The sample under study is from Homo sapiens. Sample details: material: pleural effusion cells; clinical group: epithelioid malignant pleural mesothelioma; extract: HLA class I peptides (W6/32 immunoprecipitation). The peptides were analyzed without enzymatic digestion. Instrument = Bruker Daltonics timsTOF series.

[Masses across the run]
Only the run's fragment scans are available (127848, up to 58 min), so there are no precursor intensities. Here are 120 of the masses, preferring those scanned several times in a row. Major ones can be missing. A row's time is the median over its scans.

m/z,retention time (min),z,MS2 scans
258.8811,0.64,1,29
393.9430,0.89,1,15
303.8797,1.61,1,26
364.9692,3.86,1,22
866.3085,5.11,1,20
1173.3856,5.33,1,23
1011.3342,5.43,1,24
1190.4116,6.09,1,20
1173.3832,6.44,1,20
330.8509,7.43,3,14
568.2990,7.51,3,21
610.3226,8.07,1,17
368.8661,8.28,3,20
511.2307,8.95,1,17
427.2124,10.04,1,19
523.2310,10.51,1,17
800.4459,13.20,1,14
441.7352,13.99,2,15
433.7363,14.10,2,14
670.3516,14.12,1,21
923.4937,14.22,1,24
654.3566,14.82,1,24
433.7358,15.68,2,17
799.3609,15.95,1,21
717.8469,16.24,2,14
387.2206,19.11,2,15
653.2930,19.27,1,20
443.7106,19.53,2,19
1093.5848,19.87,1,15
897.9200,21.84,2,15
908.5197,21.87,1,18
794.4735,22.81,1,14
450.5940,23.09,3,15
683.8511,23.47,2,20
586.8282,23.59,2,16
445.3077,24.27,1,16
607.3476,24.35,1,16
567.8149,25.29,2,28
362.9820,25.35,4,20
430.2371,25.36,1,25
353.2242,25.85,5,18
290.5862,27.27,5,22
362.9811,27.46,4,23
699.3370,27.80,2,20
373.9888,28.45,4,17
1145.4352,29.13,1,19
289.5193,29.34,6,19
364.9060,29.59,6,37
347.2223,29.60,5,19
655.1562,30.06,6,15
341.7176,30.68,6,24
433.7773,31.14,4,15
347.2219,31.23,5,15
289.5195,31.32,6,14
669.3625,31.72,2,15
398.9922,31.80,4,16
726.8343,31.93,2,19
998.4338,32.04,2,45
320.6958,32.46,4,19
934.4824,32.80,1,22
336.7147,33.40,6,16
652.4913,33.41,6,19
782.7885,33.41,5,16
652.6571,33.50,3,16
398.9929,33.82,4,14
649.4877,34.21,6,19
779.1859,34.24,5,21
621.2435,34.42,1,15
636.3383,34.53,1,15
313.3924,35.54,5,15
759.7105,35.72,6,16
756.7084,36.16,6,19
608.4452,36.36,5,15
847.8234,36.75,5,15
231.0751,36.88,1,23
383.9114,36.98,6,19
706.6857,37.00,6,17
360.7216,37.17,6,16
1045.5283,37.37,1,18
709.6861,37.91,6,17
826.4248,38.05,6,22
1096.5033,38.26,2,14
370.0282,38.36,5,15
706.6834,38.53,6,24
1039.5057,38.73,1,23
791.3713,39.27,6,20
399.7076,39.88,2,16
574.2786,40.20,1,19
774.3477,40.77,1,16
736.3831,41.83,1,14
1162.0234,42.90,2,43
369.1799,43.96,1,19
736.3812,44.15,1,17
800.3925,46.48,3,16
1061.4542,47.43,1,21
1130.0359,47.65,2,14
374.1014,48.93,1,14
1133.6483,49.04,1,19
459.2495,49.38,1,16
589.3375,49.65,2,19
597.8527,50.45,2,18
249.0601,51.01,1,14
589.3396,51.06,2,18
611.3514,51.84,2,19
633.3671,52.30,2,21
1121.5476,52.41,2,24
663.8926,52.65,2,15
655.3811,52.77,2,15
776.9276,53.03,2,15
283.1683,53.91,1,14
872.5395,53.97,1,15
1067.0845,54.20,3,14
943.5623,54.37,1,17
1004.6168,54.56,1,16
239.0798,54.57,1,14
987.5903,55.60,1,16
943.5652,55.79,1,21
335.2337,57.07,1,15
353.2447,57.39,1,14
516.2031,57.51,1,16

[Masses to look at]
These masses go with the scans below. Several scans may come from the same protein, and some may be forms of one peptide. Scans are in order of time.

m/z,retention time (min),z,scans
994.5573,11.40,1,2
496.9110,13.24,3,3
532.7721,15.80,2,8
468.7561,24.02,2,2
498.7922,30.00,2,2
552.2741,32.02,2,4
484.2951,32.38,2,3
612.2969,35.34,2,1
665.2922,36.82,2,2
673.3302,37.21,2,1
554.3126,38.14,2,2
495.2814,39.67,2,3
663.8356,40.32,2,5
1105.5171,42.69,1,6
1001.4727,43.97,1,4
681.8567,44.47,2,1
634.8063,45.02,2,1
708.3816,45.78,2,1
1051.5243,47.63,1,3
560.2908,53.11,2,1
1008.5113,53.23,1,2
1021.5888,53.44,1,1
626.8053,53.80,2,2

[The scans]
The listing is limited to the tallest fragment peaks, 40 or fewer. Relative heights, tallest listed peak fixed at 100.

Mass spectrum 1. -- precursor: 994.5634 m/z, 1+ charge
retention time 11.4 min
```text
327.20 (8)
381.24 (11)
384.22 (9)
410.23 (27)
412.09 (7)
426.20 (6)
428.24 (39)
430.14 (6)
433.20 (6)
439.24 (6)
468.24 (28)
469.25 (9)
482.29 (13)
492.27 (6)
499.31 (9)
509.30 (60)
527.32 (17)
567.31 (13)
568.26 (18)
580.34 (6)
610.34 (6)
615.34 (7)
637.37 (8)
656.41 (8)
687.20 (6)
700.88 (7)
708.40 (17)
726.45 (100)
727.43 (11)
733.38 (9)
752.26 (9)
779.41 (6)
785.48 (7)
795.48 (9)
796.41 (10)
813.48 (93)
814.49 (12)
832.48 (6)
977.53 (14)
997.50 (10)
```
Interpreted peaks: 327.20 (b3) | 410.23 (b4-H2O) | 428.24 (b4) | 468.24 (y4) | 499.31 (a5) | 509.30 (b5-H2O) | 527.32 (b5) | 567.31 (y5) | 726.45 (b7) | 785.48 (a8) | 795.48 (b8-H2O) | 796.41 (y7) | 813.48 (b8) | 814.49 (b8 13C) | 977.53 (prec-NH3)
Potential peptides:
1. VVQTVKASY 0.90
Source protein: Catenin alpha-1 (CTNNA1, P35221)

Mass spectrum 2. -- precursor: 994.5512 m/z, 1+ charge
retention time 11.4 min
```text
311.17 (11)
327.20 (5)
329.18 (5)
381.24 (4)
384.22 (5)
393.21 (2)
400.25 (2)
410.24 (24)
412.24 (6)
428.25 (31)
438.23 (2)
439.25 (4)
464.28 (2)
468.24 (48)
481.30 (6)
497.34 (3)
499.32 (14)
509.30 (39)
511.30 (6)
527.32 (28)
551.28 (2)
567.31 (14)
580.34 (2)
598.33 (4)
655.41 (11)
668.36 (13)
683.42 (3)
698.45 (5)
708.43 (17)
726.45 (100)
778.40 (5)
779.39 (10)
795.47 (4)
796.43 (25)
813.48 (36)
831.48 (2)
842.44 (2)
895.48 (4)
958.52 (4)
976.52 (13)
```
The same precursor as scan 1 and at about the same time. Recurring here: that scan's b3, b4, b5, b7, b8, y4 and y5.
Interpreted peaks: 311.17 (internal-VQT-H2O) | 327.20 (b3) | 329.18 (internal-VQT) | 400.25 (a4) | 410.24 (b4-H2O) | 428.25 (b4) | 468.24 (y4) | 499.32 (a5) | 509.30 (b5-H2O) | 527.32 (b5) | 567.31 (y5) | 655.41 (b6) | 668.36 (y6) | 698.45 (a7) | 708.43 (b7-H2O) | 726.45 (b7) | 778.40 (y7-H2O) | 779.39 (y7-NH3) | 795.47 (b8-H2O) | 813.48 (b8) | 895.48 (y8)
Potential peptides:
1. VVQTVKASY 0.99
Source protein: Catenin alpha-1 (CTNNA1, P35221)

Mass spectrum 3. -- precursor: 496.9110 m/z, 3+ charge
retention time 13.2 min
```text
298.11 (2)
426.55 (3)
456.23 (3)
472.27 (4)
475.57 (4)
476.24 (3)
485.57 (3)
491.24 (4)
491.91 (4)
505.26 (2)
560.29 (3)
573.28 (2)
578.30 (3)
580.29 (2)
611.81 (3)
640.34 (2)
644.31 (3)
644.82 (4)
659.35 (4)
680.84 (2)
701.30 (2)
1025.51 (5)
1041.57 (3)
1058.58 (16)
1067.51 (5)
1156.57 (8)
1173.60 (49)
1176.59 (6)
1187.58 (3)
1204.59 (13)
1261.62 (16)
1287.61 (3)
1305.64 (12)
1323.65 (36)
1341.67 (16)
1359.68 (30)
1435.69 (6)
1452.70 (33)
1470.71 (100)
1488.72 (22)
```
Interpreted peaks: 472.27 (y7++) | 491.24 (prec-NH3+++) | 560.29 (y4) | 578.30 (y9-H2O++) | 611.81 (b9++) | 659.35 (y5) | 1058.58 (y8) | 1156.57 (y9-NH3) | 1173.60 (y9) | 1204.59 (b9-H2O) | 1305.64 (b10-H2O) | 1323.65 (b10) | 1341.67 (y10-H2O) | 1359.68 (y10) | 1488.72 (prec)
Potential peptides:
1. EWDDRKVRHTF 0.99
Source protein: Protein lifeguard 3 (TMBIM1, Q969X1)

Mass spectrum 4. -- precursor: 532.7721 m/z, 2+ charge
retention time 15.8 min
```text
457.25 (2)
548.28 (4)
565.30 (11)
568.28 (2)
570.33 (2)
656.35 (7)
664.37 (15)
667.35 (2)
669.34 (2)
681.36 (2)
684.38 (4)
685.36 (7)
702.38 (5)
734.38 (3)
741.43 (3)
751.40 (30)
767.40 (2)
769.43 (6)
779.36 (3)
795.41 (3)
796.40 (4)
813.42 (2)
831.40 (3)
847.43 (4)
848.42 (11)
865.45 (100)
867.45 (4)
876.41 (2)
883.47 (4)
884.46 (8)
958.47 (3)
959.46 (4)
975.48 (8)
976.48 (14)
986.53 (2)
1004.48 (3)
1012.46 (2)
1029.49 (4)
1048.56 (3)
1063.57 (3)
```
Interpreted peaks: 457.25 (internal-NSVR) | 548.28 (y4-NH3) | 565.30 (y4) | 656.35 (b6) | 664.37 (y5) | 734.38 (y6-NH3) | 741.43 (a7) | 751.40 (y6) | 769.43 (b7) | 847.43 (y7-H2O) | 848.42 (y7-NH3) | 865.45 (y7) | 883.47 (b8) | 975.48 (y8-H2O) | 976.48 (y8-NH3)
Potential peptides:
1. AQNSVRLNY 0.99
Source protein: Junction plakoglobin (JUP, P14923)

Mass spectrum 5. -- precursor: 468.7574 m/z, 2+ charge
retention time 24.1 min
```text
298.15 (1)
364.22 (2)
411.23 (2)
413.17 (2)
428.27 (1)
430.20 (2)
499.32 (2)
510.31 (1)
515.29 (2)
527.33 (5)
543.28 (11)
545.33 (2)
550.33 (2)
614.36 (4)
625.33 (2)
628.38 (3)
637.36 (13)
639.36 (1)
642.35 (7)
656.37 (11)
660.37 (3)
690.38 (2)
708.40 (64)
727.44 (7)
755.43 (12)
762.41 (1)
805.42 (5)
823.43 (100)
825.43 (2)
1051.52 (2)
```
Interpreted peaks: 430.20 (internal-DASR) | 515.29 (a5) | 543.28 (b5) | 550.33 (y4) | 628.38 (a6) | 637.36 (y5) | 656.37 (b6) | 690.38 (y6-H2O) | 708.40 (y6) | 727.44 (a7) | 755.43 (b7) | 805.42 (y7-H2O) | 823.43 (y7)
Potential peptides:
1. IDASRLVY 0.99
Source protein: Catenin alpha-1 (CTNNA1, P35221) (or a close relative)

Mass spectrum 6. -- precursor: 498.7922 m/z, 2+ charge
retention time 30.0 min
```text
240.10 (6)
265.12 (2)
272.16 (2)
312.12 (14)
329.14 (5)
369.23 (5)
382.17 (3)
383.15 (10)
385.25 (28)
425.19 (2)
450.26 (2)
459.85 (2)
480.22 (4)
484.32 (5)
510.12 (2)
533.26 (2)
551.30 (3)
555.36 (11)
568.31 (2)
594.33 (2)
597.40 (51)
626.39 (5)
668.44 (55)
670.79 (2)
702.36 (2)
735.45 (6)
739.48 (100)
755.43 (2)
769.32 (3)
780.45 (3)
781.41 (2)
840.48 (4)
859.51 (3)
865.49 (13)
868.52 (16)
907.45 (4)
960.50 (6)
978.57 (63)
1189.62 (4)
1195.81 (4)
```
Interpreted peaks: 240.10 (b2-H2O) | 312.12 (b3-NH3) | 329.14 (b3) | 382.17 (b4-H2O) | 383.15 (b4-NH3) | 385.25 (y3) | 594.33 (b6-H2O) | 597.40 (y5) | 668.44 (y6) | 739.48 (y7) | 865.49 (b8) | 868.52 (y8)
Potential peptides:
1. QEAAVIPRL 0.98
Source protein: Junction plakoglobin (JUP, P14923)

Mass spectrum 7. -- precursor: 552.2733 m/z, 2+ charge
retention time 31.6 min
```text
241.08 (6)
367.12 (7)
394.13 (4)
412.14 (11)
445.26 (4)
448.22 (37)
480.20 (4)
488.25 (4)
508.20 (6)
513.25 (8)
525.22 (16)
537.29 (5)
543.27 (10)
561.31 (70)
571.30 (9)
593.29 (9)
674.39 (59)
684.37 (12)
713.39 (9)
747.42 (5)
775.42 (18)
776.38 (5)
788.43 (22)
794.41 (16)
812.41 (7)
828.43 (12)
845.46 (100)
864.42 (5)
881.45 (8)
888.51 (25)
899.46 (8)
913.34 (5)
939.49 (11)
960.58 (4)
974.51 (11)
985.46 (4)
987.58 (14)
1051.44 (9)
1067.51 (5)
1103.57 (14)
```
Interpreted peaks: 241.08 (b2-H2O) | 412.14 (b4-H2O) | 448.22 (y3) | 525.22 (b5-H2O) | 543.27 (prec-H2O++) | 561.31 (y4) | 674.39 (y5) | 788.43 (y6) | 794.41 (b7-H2O) | 812.41 (b7) | 828.43 (y7-NH3) | 845.46 (y7) | 881.45 (b8-H2O) | 899.46 (b8) | 974.51 (y8)
Potential peptides:
1. EEGNLLRSW 0.99
Source protein: WD repeat- and FYVE domain-containing protein 4 (WDFY4, Q6ZS81)

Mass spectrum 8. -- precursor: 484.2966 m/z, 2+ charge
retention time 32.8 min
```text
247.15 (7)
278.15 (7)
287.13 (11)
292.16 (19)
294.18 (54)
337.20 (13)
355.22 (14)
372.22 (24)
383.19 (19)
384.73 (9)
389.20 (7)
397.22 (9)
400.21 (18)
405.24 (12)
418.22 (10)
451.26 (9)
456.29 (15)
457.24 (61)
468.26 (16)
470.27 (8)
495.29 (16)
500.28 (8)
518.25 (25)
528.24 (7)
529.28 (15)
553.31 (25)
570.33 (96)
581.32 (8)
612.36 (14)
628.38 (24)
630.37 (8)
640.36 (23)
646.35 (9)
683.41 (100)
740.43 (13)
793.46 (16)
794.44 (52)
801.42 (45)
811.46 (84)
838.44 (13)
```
Interpreted peaks: no assignments
Potential peptides: not identified

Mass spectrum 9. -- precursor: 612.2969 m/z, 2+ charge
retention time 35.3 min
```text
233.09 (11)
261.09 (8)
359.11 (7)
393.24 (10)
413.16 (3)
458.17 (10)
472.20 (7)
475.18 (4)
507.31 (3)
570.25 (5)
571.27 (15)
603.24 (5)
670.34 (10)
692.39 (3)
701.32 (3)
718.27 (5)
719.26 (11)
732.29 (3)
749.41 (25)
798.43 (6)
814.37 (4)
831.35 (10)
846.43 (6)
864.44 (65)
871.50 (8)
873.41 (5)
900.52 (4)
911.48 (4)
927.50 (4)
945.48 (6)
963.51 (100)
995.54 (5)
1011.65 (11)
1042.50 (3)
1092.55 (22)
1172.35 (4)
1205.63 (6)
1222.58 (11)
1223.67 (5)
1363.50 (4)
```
Interpreted peaks: 233.09 (a2) | 261.09 (b2) | 359.11 (internal-DGGE) | 393.24 (y3) | 475.18 (b4) | 692.39 (y6) | 718.27 (b7) | 749.41 (y7) | 831.35 (b8) | 846.43 (y8-H2O) | 864.44 (y8) | 945.48 (y9-H2O) | 963.51 (y9) | 1092.55 (y10)
Potential peptides:
1. MEVDGGEIVKF 0.99
Source protein: Dedicator of cytokinesis protein 5 (DOCK5, Q9H7D0)

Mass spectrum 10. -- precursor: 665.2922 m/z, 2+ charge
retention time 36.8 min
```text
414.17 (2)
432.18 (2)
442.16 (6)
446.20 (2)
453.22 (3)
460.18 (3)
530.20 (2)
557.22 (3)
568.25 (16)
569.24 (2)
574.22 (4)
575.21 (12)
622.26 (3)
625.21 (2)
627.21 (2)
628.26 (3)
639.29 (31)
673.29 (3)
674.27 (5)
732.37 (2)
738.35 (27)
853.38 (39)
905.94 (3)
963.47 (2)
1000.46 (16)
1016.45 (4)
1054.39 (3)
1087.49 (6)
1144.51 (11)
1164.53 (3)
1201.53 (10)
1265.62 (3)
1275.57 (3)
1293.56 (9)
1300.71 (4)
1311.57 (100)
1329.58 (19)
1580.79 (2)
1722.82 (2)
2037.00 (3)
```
Interpreted peaks: 453.22 (y3) | 460.18 (b5-NH3) | 568.25 (y4) | 574.22 (b6-H2O) | 575.21 (b6-NH3) | 622.26 (y5-NH3) | 639.29 (y5) | 673.29 (b7-H2O) | 674.27 (b7-NH3) | 738.35 (y6) | 853.38 (y7) | 1000.46 (y8) | 1016.45 (b10-NH3) | 1087.49 (y9) | 1144.51 (y10) | 1164.53 (b11) | 1201.53 (y11) | 1329.58 (prec)
Potential peptides:
1. QGGSFDVADRMF 0.99
Source protein: WD repeat- and FYVE domain-containing protein 4 (WDFY4, Q6ZS81)

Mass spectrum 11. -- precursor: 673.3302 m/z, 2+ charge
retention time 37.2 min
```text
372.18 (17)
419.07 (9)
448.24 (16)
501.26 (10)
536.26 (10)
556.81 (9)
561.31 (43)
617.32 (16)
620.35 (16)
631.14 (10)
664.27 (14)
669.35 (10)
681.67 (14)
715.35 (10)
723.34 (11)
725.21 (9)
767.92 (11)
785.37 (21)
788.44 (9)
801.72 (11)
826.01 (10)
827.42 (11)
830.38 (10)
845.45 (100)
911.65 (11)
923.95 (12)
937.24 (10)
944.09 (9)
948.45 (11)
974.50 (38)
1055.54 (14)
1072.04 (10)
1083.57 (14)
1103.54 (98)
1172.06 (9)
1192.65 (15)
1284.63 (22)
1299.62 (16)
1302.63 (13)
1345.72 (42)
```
Compared with scan 7, this peptide measures about 242.11 Da heavier. The peaks in common include scan 7's y4, y6, y7 and y8.
Interpreted peaks: 372.18 (b3) | 448.24 (y3) | 561.31 (y4) | 785.37 (b7) | 788.44 (y6) | 845.45 (y7) | 974.50 (y8) | 1103.54 (y9)
Potential peptides:
1. LEEEGNLLRSW 0.99
Source protein: WD repeat- and FYVE domain-containing protein 4 (WDFY4, Q6ZS81)

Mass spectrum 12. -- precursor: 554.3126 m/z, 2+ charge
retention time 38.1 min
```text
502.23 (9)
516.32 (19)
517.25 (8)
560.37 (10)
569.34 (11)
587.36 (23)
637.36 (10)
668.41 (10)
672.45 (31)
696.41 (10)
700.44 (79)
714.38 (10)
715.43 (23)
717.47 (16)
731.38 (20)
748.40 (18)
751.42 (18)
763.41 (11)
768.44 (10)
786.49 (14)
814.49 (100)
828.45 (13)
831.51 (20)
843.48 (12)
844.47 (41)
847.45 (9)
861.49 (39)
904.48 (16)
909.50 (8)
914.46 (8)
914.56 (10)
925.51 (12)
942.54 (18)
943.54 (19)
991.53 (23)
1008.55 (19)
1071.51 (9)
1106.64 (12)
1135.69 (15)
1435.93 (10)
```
Interpreted peaks: 516.32 (b4) | 569.34 (b5-H2O) | 587.36 (b5) | 672.45 (a6) | 700.44 (b6) | 731.38 (y6-NH3) | 748.40 (y6) | 786.49 (a7) | 814.49 (b7) | 844.47 (y7-NH3) | 861.49 (y7) | 925.51 (b8-NH3) | 942.54 (b8) | 943.54 (b8 13C) | 991.53 (y8-NH3) | 1008.55 (y8)
Potential peptides:
1. VFLRAINQF 0.99
Source protein: Dedicator of cytokinesis protein 5 (DOCK5, Q9H7D0)

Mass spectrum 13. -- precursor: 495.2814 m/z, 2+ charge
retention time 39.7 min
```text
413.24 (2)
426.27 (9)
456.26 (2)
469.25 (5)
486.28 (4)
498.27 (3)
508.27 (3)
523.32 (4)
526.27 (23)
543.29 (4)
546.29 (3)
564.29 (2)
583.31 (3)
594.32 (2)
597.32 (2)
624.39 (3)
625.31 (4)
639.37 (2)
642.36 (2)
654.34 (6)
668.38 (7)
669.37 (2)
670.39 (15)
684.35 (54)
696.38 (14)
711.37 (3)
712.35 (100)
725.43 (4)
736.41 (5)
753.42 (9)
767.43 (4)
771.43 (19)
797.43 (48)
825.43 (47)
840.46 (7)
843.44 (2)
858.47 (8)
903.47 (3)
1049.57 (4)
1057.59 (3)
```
Interpreted peaks: 426.27 (b4) | 486.28 (prec-H2O++) | 523.32 (b5) | 546.29 (y5-H2O) | 564.29 (y5) | 670.39 (b6) | 753.42 (b7-H2O) | 771.43 (b7) | 840.46 (b8-H2O) | 843.44 (y8-H2O) | 858.47 (b8)
Potential peptides:
1. KPSLPFTSL 0.95
Source protein: Cytokine receptor common subunit gamma (IL2RG, P31785)
Apparently also in the isolation window: SPRGAGWLF (2+, m/z 495.76): 469.25 (b5) | 526.27 (b6) | 712.35 (b7) | 825.43 (b8) | 903.47 (y8)

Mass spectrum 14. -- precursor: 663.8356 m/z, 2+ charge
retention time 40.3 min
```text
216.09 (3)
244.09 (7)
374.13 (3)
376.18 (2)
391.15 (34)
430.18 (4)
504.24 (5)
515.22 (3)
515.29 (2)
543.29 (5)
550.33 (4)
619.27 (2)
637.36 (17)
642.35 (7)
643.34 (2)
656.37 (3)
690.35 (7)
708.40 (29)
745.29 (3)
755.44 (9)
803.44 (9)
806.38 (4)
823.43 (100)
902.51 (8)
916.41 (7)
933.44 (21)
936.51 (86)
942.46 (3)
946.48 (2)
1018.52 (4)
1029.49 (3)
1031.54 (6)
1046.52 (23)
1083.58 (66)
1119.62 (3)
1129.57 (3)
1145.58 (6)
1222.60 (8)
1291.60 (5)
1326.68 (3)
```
Compared with scan 5, the neutral mass is about 390.16 Da heavier. Shared peaks include that scan's y4, y5, y6 and y7. Shifted by that mass: scan 5's b5 to 933.44 (b8 here), b6 to 1046.52 (b9 here), b7 to 1145.58 (b10 here).
Interpreted peaks: 216.09 (a2) | 244.09 (b2) | 374.13 (b3-NH3) | 376.18 (internal-FID) | 391.15 (b3) | 504.24 (b4) | 550.33 (y4) | 619.27 (b5) | 637.36 (y5) | 708.40 (y6) | 806.38 (y7-NH3) | 823.43 (y7) | 916.41 (b8-NH3) | 933.44 (b8) | 936.51 (y8) | 1018.52 (a9) | 1029.49 (b9-NH3) | 1046.52 (b9) | 1083.58 (y9) | 1145.58 (b10)
Potential peptides:
1. NEFIDASRLVY 0.99
Source protein: Catenin alpha-1 (CTNNA1, P35221) (or a close relative)

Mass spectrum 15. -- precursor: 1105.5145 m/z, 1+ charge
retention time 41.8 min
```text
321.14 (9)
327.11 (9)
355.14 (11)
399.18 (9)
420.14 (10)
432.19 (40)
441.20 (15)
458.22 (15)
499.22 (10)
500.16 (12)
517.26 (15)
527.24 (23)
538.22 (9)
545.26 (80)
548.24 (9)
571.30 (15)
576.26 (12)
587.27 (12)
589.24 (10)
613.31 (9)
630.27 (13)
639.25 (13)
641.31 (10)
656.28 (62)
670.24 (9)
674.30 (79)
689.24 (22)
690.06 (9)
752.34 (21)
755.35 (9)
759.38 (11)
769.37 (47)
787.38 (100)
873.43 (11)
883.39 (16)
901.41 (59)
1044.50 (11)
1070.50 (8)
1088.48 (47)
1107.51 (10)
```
Interpreted peaks: 432.19 (b4) | 458.22 (internal-ESQL) | 517.26 (a5) | 527.24 (b5-H2O) | 545.26 (b5) | 656.28 (b6-H2O) | 674.30 (b6) | 759.38 (a7) | 769.37 (b7-H2O) | 787.38 (b7) | 873.43 (a8) | 883.39 (b8-H2O) | 901.41 (b8) | 1088.48 (prec-NH3)
Potential peptides:
1. SESQLELNW 0.98
Source protein: Cytokine receptor common subunit gamma (IL2RG, P31785)

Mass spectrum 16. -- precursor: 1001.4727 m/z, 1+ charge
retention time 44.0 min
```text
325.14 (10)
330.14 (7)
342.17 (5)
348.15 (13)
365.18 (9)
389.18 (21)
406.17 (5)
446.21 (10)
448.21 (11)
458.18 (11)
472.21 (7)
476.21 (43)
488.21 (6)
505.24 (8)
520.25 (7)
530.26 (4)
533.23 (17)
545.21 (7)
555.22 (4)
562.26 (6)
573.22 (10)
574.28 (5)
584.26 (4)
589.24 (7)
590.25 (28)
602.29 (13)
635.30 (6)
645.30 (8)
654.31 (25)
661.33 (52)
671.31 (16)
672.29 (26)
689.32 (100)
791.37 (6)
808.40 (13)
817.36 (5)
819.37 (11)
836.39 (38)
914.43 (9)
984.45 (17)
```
Interpreted peaks: 342.17 (internal-QGGV) | 348.15 (b3) | 389.18 (internal-PYQ) | 406.17 (internal-YQGG) | 448.21 (a4) | 458.18 (b4-H2O) | 476.21 (b4) | 533.23 (b5) | 562.26 (a6) | 573.22 (b6-NH3) | 590.25 (b6) | 602.29 (internal-PYQGGV) | 654.31 (y6) | 661.33 (a7) | 671.31 (b7-H2O) | 672.29 (b7-NH3) | 689.32 (b7) | 808.40 (a8) | 817.36 (y7) | 819.37 (b8-NH3) | 836.39 (b8) | 914.43 (y8) | 984.45 (prec-NH3)
Potential peptides:
1. SPYQGGVFF 0.99
Source protein: Ubiquitin-conjugating enzyme E2 D2 (UBE2D2, P62837) (or a close relative)

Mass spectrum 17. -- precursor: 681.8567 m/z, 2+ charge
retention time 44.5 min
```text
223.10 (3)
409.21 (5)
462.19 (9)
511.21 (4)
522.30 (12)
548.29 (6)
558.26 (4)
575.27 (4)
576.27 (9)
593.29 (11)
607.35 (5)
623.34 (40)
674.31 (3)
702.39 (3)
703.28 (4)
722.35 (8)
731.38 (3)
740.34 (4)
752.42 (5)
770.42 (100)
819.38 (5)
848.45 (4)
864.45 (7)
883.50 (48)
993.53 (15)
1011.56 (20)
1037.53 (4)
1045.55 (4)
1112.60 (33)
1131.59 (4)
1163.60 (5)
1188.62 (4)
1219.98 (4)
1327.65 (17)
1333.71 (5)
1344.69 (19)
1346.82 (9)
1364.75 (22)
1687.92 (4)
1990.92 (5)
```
Interpreted peaks: 223.10 (a2) | 409.21 (y3) | 462.19 (b4-H2O) | 522.30 (y4) | 548.29 (y9-NH3++) | 575.27 (b5-H2O) | 576.27 (b5-NH3) | 593.29 (b5) | 623.34 (y5) | 722.35 (b6-H2O) | 740.34 (b6) | 770.42 (y6) | 883.50 (y7) | 993.53 (y8-H2O) | 1011.56 (y8) | 1112.60 (y9) | 1163.60 (b10-H2O)
Potential peptides:
1. SYTQLFTIARY 0.99
Source protein: Zinc finger SWIM domain-containing protein 6 (ZSWIM6, Q9HCJ5)

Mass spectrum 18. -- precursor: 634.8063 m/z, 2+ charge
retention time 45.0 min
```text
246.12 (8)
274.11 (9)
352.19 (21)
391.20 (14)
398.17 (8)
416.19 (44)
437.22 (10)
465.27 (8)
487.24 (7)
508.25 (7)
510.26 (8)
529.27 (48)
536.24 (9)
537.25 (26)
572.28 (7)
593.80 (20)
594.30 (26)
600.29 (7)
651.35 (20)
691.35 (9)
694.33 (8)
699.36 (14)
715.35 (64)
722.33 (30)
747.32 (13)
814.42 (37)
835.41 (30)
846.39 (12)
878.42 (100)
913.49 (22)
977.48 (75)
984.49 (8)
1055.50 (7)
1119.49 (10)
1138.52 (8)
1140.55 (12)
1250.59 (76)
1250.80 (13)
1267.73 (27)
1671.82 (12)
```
Interpreted peaks: 274.11 (b2-H2O) | 391.20 (b3) | 416.19 (y3) | 437.22 (internal-WLH) | 465.27 (y4-CH4SO) | 529.27 (y4) | 536.24 (b4-H2O) | 600.29 (internal-YWLH) | 651.35 (y5-CH4SO) | 715.35 (y5) | 722.33 (b5-H2O) | 814.42 (y6-CH4SO) | 835.41 (b6-H2O) | 878.42 (y6) | 913.49 (y7-CH4SO) | 977.48 (y7) | 1119.49 (b8-H2O) | 1140.55 (y8)
Potential peptides:
1. QYVYWLHM[Oxidation]L 0.95
Source protein: Protein lifeguard 3 (TMBIM1, Q969X1)

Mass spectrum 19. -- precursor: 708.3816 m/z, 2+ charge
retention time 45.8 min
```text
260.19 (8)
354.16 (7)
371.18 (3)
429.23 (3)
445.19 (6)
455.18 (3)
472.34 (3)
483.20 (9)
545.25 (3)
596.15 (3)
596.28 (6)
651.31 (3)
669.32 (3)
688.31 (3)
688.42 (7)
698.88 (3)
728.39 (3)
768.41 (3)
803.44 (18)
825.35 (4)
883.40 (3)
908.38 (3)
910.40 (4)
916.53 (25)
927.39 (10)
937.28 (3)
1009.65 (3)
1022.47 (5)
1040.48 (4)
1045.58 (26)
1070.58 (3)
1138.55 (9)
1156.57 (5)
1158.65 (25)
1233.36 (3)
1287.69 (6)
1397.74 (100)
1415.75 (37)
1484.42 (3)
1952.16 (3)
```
Interpreted peaks: 260.19 (y2) | 354.16 (b3-NH3) | 371.18 (b3) | 429.23 (internal-DTLV) | 445.19 (internal-LDDT) | 472.34 (y4) | 483.20 (b4-NH3) | 596.28 (b5-NH3) | 688.42 (y6) | 803.44 (y7) | 825.35 (b7-H2O) | 916.53 (y8) | 927.39 (b8-NH3) | 1040.48 (b9-NH3) | 1045.58 (y9) | 1138.55 (b10-H2O) | 1156.57 (b10) | 1158.65 (y10) | 1287.69 (y11) | 1415.75 (prec)
Potential peptides:
1. QEIELDDTLVKI 0.99
Source protein: Zinc finger SWIM domain-containing protein 6 (ZSWIM6, Q9HCJ5)

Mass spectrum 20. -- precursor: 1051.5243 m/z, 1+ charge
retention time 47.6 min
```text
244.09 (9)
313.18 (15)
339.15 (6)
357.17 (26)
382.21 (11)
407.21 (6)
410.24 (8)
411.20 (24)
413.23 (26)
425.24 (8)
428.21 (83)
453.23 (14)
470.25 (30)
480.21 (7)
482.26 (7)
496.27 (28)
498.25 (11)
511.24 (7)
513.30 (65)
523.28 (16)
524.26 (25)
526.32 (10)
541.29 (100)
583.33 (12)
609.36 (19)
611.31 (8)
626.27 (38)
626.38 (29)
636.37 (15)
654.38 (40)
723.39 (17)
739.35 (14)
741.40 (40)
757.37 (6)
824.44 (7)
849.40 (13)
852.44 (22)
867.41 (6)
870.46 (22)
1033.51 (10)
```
Interpreted peaks: 244.09 (internal-QD) | 313.18 (b3) | 357.17 (internal-LQD) | 428.21 (b4) | 470.25 (internal-LQDL) | 511.24 (y4) | 513.30 (a5) | 523.28 (b5-H2O) | 524.26 (b5-NH3) | 541.29 (b5) | 626.38 (a6) | 636.37 (b6-H2O) | 654.38 (b6) | 723.39 (b7-H2O) | 739.35 (y6) | 741.40 (b7) | 849.40 (y7-H2O) | 852.44 (b8-H2O) | 867.41 (y7) | 870.46 (b8) | 1033.51 (prec-H2O)
Potential peptides:
1. ALQDLLSEY 0.99
Source protein: Catenin alpha-1 (CTNNA1, P35221) (or a close relative)

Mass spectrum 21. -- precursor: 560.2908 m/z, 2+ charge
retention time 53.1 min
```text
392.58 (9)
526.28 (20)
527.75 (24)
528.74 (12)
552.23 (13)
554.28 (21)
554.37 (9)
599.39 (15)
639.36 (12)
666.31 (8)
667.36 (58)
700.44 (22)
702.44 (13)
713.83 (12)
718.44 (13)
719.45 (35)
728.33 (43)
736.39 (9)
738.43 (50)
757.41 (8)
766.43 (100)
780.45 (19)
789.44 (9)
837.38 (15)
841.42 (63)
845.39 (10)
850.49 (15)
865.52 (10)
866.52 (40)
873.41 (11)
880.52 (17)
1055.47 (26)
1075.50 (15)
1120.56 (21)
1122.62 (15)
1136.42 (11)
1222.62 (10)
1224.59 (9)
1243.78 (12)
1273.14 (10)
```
Interpreted peaks: 667.36 (y5) | 728.33 (b6) | 766.43 (y6) | 841.42 (b7)
Potential peptides:
1. SEHVFQILF 0.70
2. other 0.30
Source protein: RWD domain-containing protein 2A (RWDD2A, Q9UIY3), if the peptide is right

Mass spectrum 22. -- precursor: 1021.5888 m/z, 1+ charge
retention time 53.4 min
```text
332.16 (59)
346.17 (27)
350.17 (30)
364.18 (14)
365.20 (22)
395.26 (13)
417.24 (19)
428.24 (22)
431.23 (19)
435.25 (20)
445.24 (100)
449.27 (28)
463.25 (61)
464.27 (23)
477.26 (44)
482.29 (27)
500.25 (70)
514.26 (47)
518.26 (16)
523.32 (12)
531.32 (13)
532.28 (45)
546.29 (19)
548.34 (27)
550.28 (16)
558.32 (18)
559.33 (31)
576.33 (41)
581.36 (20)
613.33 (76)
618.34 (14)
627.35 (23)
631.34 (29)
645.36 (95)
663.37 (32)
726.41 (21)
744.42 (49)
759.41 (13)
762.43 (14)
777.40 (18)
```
Interpreted peaks: 346.17 (internal-YSI-H2O) | 350.17 (b3) | 364.18 (internal-YSI) | 428.24 (y4-H2O) | 435.25 (a4) | 445.24 (b4-H2O) | 463.25 (b4) | 477.26 (internal-YSII) | 548.34 (a5) | 558.32 (b5-H2O) | 559.33 (y5) | 576.33 (b5) | 645.36 (b6-H2O) | 663.37 (b6) | 744.42 (b7-H2O) | 762.43 (b7)
Potential peptides:
1. VYSIISVQL 0.98
Source protein: Protein lifeguard 3 (TMBIM1, Q969X1)

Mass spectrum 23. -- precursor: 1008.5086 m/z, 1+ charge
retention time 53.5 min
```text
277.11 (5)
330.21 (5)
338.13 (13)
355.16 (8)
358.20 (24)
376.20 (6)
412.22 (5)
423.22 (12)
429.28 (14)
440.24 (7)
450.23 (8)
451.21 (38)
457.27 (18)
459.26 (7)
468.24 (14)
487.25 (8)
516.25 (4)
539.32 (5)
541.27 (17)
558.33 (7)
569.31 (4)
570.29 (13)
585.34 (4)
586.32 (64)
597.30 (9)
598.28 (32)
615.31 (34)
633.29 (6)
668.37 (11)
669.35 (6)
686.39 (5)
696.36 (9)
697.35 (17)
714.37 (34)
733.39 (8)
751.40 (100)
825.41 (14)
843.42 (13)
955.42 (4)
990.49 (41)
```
Interpreted peaks: 277.11 (y2-H2O) | 355.16 (b3) | 358.20 (internal-PLF) | 440.24 (a4) | 450.23 (b4-H2O) | 451.21 (b4-NH3) | 457.27 (internal-PLFV) | 468.24 (b4) | 487.25 (internal-EPLF) | 541.27 (y4) | 586.32 (internal-PLFVE) | 597.30 (b5-H2O) | 598.28 (b5-NH3) | 615.31 (b5) | 686.39 (a6) | 696.36 (b6-H2O) | 697.35 (b6-NH3) | 714.37 (b6) | 733.39 (y6-H2O) | 751.40 (y6) | 825.41 (b7-H2O) | 843.42 (b7) | 990.49 (prec-H2O)
Potential peptides:
1. QEPLFVEF 0.90
Source protein: Zinc finger HIT domain-containing protein 3 (ZNHIT3, Q15649)

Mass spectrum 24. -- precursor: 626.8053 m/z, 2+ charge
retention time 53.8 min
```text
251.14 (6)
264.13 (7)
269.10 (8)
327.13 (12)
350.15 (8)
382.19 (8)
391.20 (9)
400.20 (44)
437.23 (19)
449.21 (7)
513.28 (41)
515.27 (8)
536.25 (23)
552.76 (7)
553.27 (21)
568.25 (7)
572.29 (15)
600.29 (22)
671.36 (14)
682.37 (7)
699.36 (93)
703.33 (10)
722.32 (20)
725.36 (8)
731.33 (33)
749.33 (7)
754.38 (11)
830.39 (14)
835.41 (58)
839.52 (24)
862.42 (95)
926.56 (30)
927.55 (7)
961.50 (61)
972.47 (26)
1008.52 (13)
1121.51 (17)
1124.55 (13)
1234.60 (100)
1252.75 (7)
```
Relative to scan 18, this peptide measures about 16.00 Da lighter. The peaks in common include that scan's b3. Shifted by that mass: scan 18's y3 to 400.20, y4 to 513.28, y5 to 699.36, y6 to 862.42, y7 to 961.50.
Interpreted peaks: 251.14 (internal-LH) | 264.13 (a2) | 269.10 (internal-HM) | 350.15 (internal-YW) | 382.19 (y3-H2O) | 391.20 (b3) | 400.20 (y3) | 437.23 (internal-WLH) | 449.21 (internal-VYW) | 513.28 (y4) | 536.25 (b4-H2O) | 552.76 (b8-NH3++) | 600.29 (internal-YWLH) | 699.36 (y5) | 722.32 (b5-H2O) | 835.41 (b6-H2O) | 862.42 (y6) | 961.50 (y7) | 972.47 (b7-H2O) | 1121.51 (b8) | 1124.55 (y8)
Potential peptides:
1. QYVYWLHML 0.99
Source protein: Protein lifeguard 3 (TMBIM1, Q969X1)

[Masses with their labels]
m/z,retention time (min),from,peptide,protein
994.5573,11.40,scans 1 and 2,VVQTVKASY,CTNNA1
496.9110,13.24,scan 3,EWDDRKVRHTF,TMBIM1
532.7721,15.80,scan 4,AQNSVRLNY,JUP
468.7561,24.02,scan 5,IDASRLVY,CTNNA1 (or a close relative)
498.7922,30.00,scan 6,QEAAVIPRL,JUP
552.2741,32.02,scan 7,EEGNLLRSW,WDFY4
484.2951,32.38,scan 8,unassigned,-
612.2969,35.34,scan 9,MEVDGGEIVKF,DOCK5
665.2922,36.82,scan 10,QGGSFDVADRMF,WDFY4
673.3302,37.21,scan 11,LEEEGNLLRSW,WDFY4
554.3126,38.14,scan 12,VFLRAINQF,DOCK5
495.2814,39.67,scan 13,KPSLPFTSL,IL2RG
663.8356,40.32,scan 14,NEFIDASRLVY,CTNNA1 (or a close relative)
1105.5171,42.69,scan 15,SESQLELNW,IL2RG
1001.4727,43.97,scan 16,SPYQGGVFF,UBE2D2 (or a close relative)
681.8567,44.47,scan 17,SYTQLFTIARY,ZSWIM6
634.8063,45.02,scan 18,QYVYWLHM[Oxidation]L,TMBIM1
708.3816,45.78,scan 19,QEIELDDTLVKI,ZSWIM6
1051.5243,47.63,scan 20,ALQDLLSEY,CTNNA1 (or a close relative)
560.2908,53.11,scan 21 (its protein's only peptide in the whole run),SEHVFQILF (uncertain),"RWDD2A, if the peptide is right (rests on one peptide)"
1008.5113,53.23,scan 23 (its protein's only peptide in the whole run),QEPLFVEF,ZNHIT3 (rests on one peptide)
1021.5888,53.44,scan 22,VYSIISVQL,TMBIM1
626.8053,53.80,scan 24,QYVYWLHML,TMBIM1

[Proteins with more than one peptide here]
- Scans 1, 2, 5, 14 and 20: 4 peptides of Catenin alpha-1 (CTNNA1, P35221). These scans cover residues 343-351, 609-619 and 829-837 of its 906 residues. 3 of the peptides could also come from a close relative.
- Scans 3, 18, 22 and 24: 3 peptides of Protein lifeguard 3 (TMBIM1, Q969X1). These scans cover residues 88-98, 102-110 and 244-252 of its 311 residues.
- Scans 4 and 6: 2 peptides of Junction plakoglobin (JUP, P14923). These scans cover residues 472-480 and 519-527 of its 745 residues.
- Scans 7, 10 and 11: 3 peptides of WD repeat- and FYVE domain-containing protein 4 (WDFY4, Q6ZS81). These scans cover residues 724-734 and 2659-2670 of its 3184 residues.
- Scans 9 and 12: 2 peptides of Dedicator of cytokinesis protein 5 (DOCK5, Q9H7D0). These scans cover residues 658-668 and 1016-1024 of its 1870 residues.
- Scans 13 and 15: 2 peptides of Cytokine receptor common subunit gamma (IL2RG, P31785). These scans cover residues 3-11 and 166-174 of its 369 residues.
- Scans 17 and 19: 2 peptides of Zinc finger SWIM domain-containing protein 6 (ZSWIM6, Q9HCJ5). These scans cover residues 727-738 and 1026-1036 of its 1215 residues.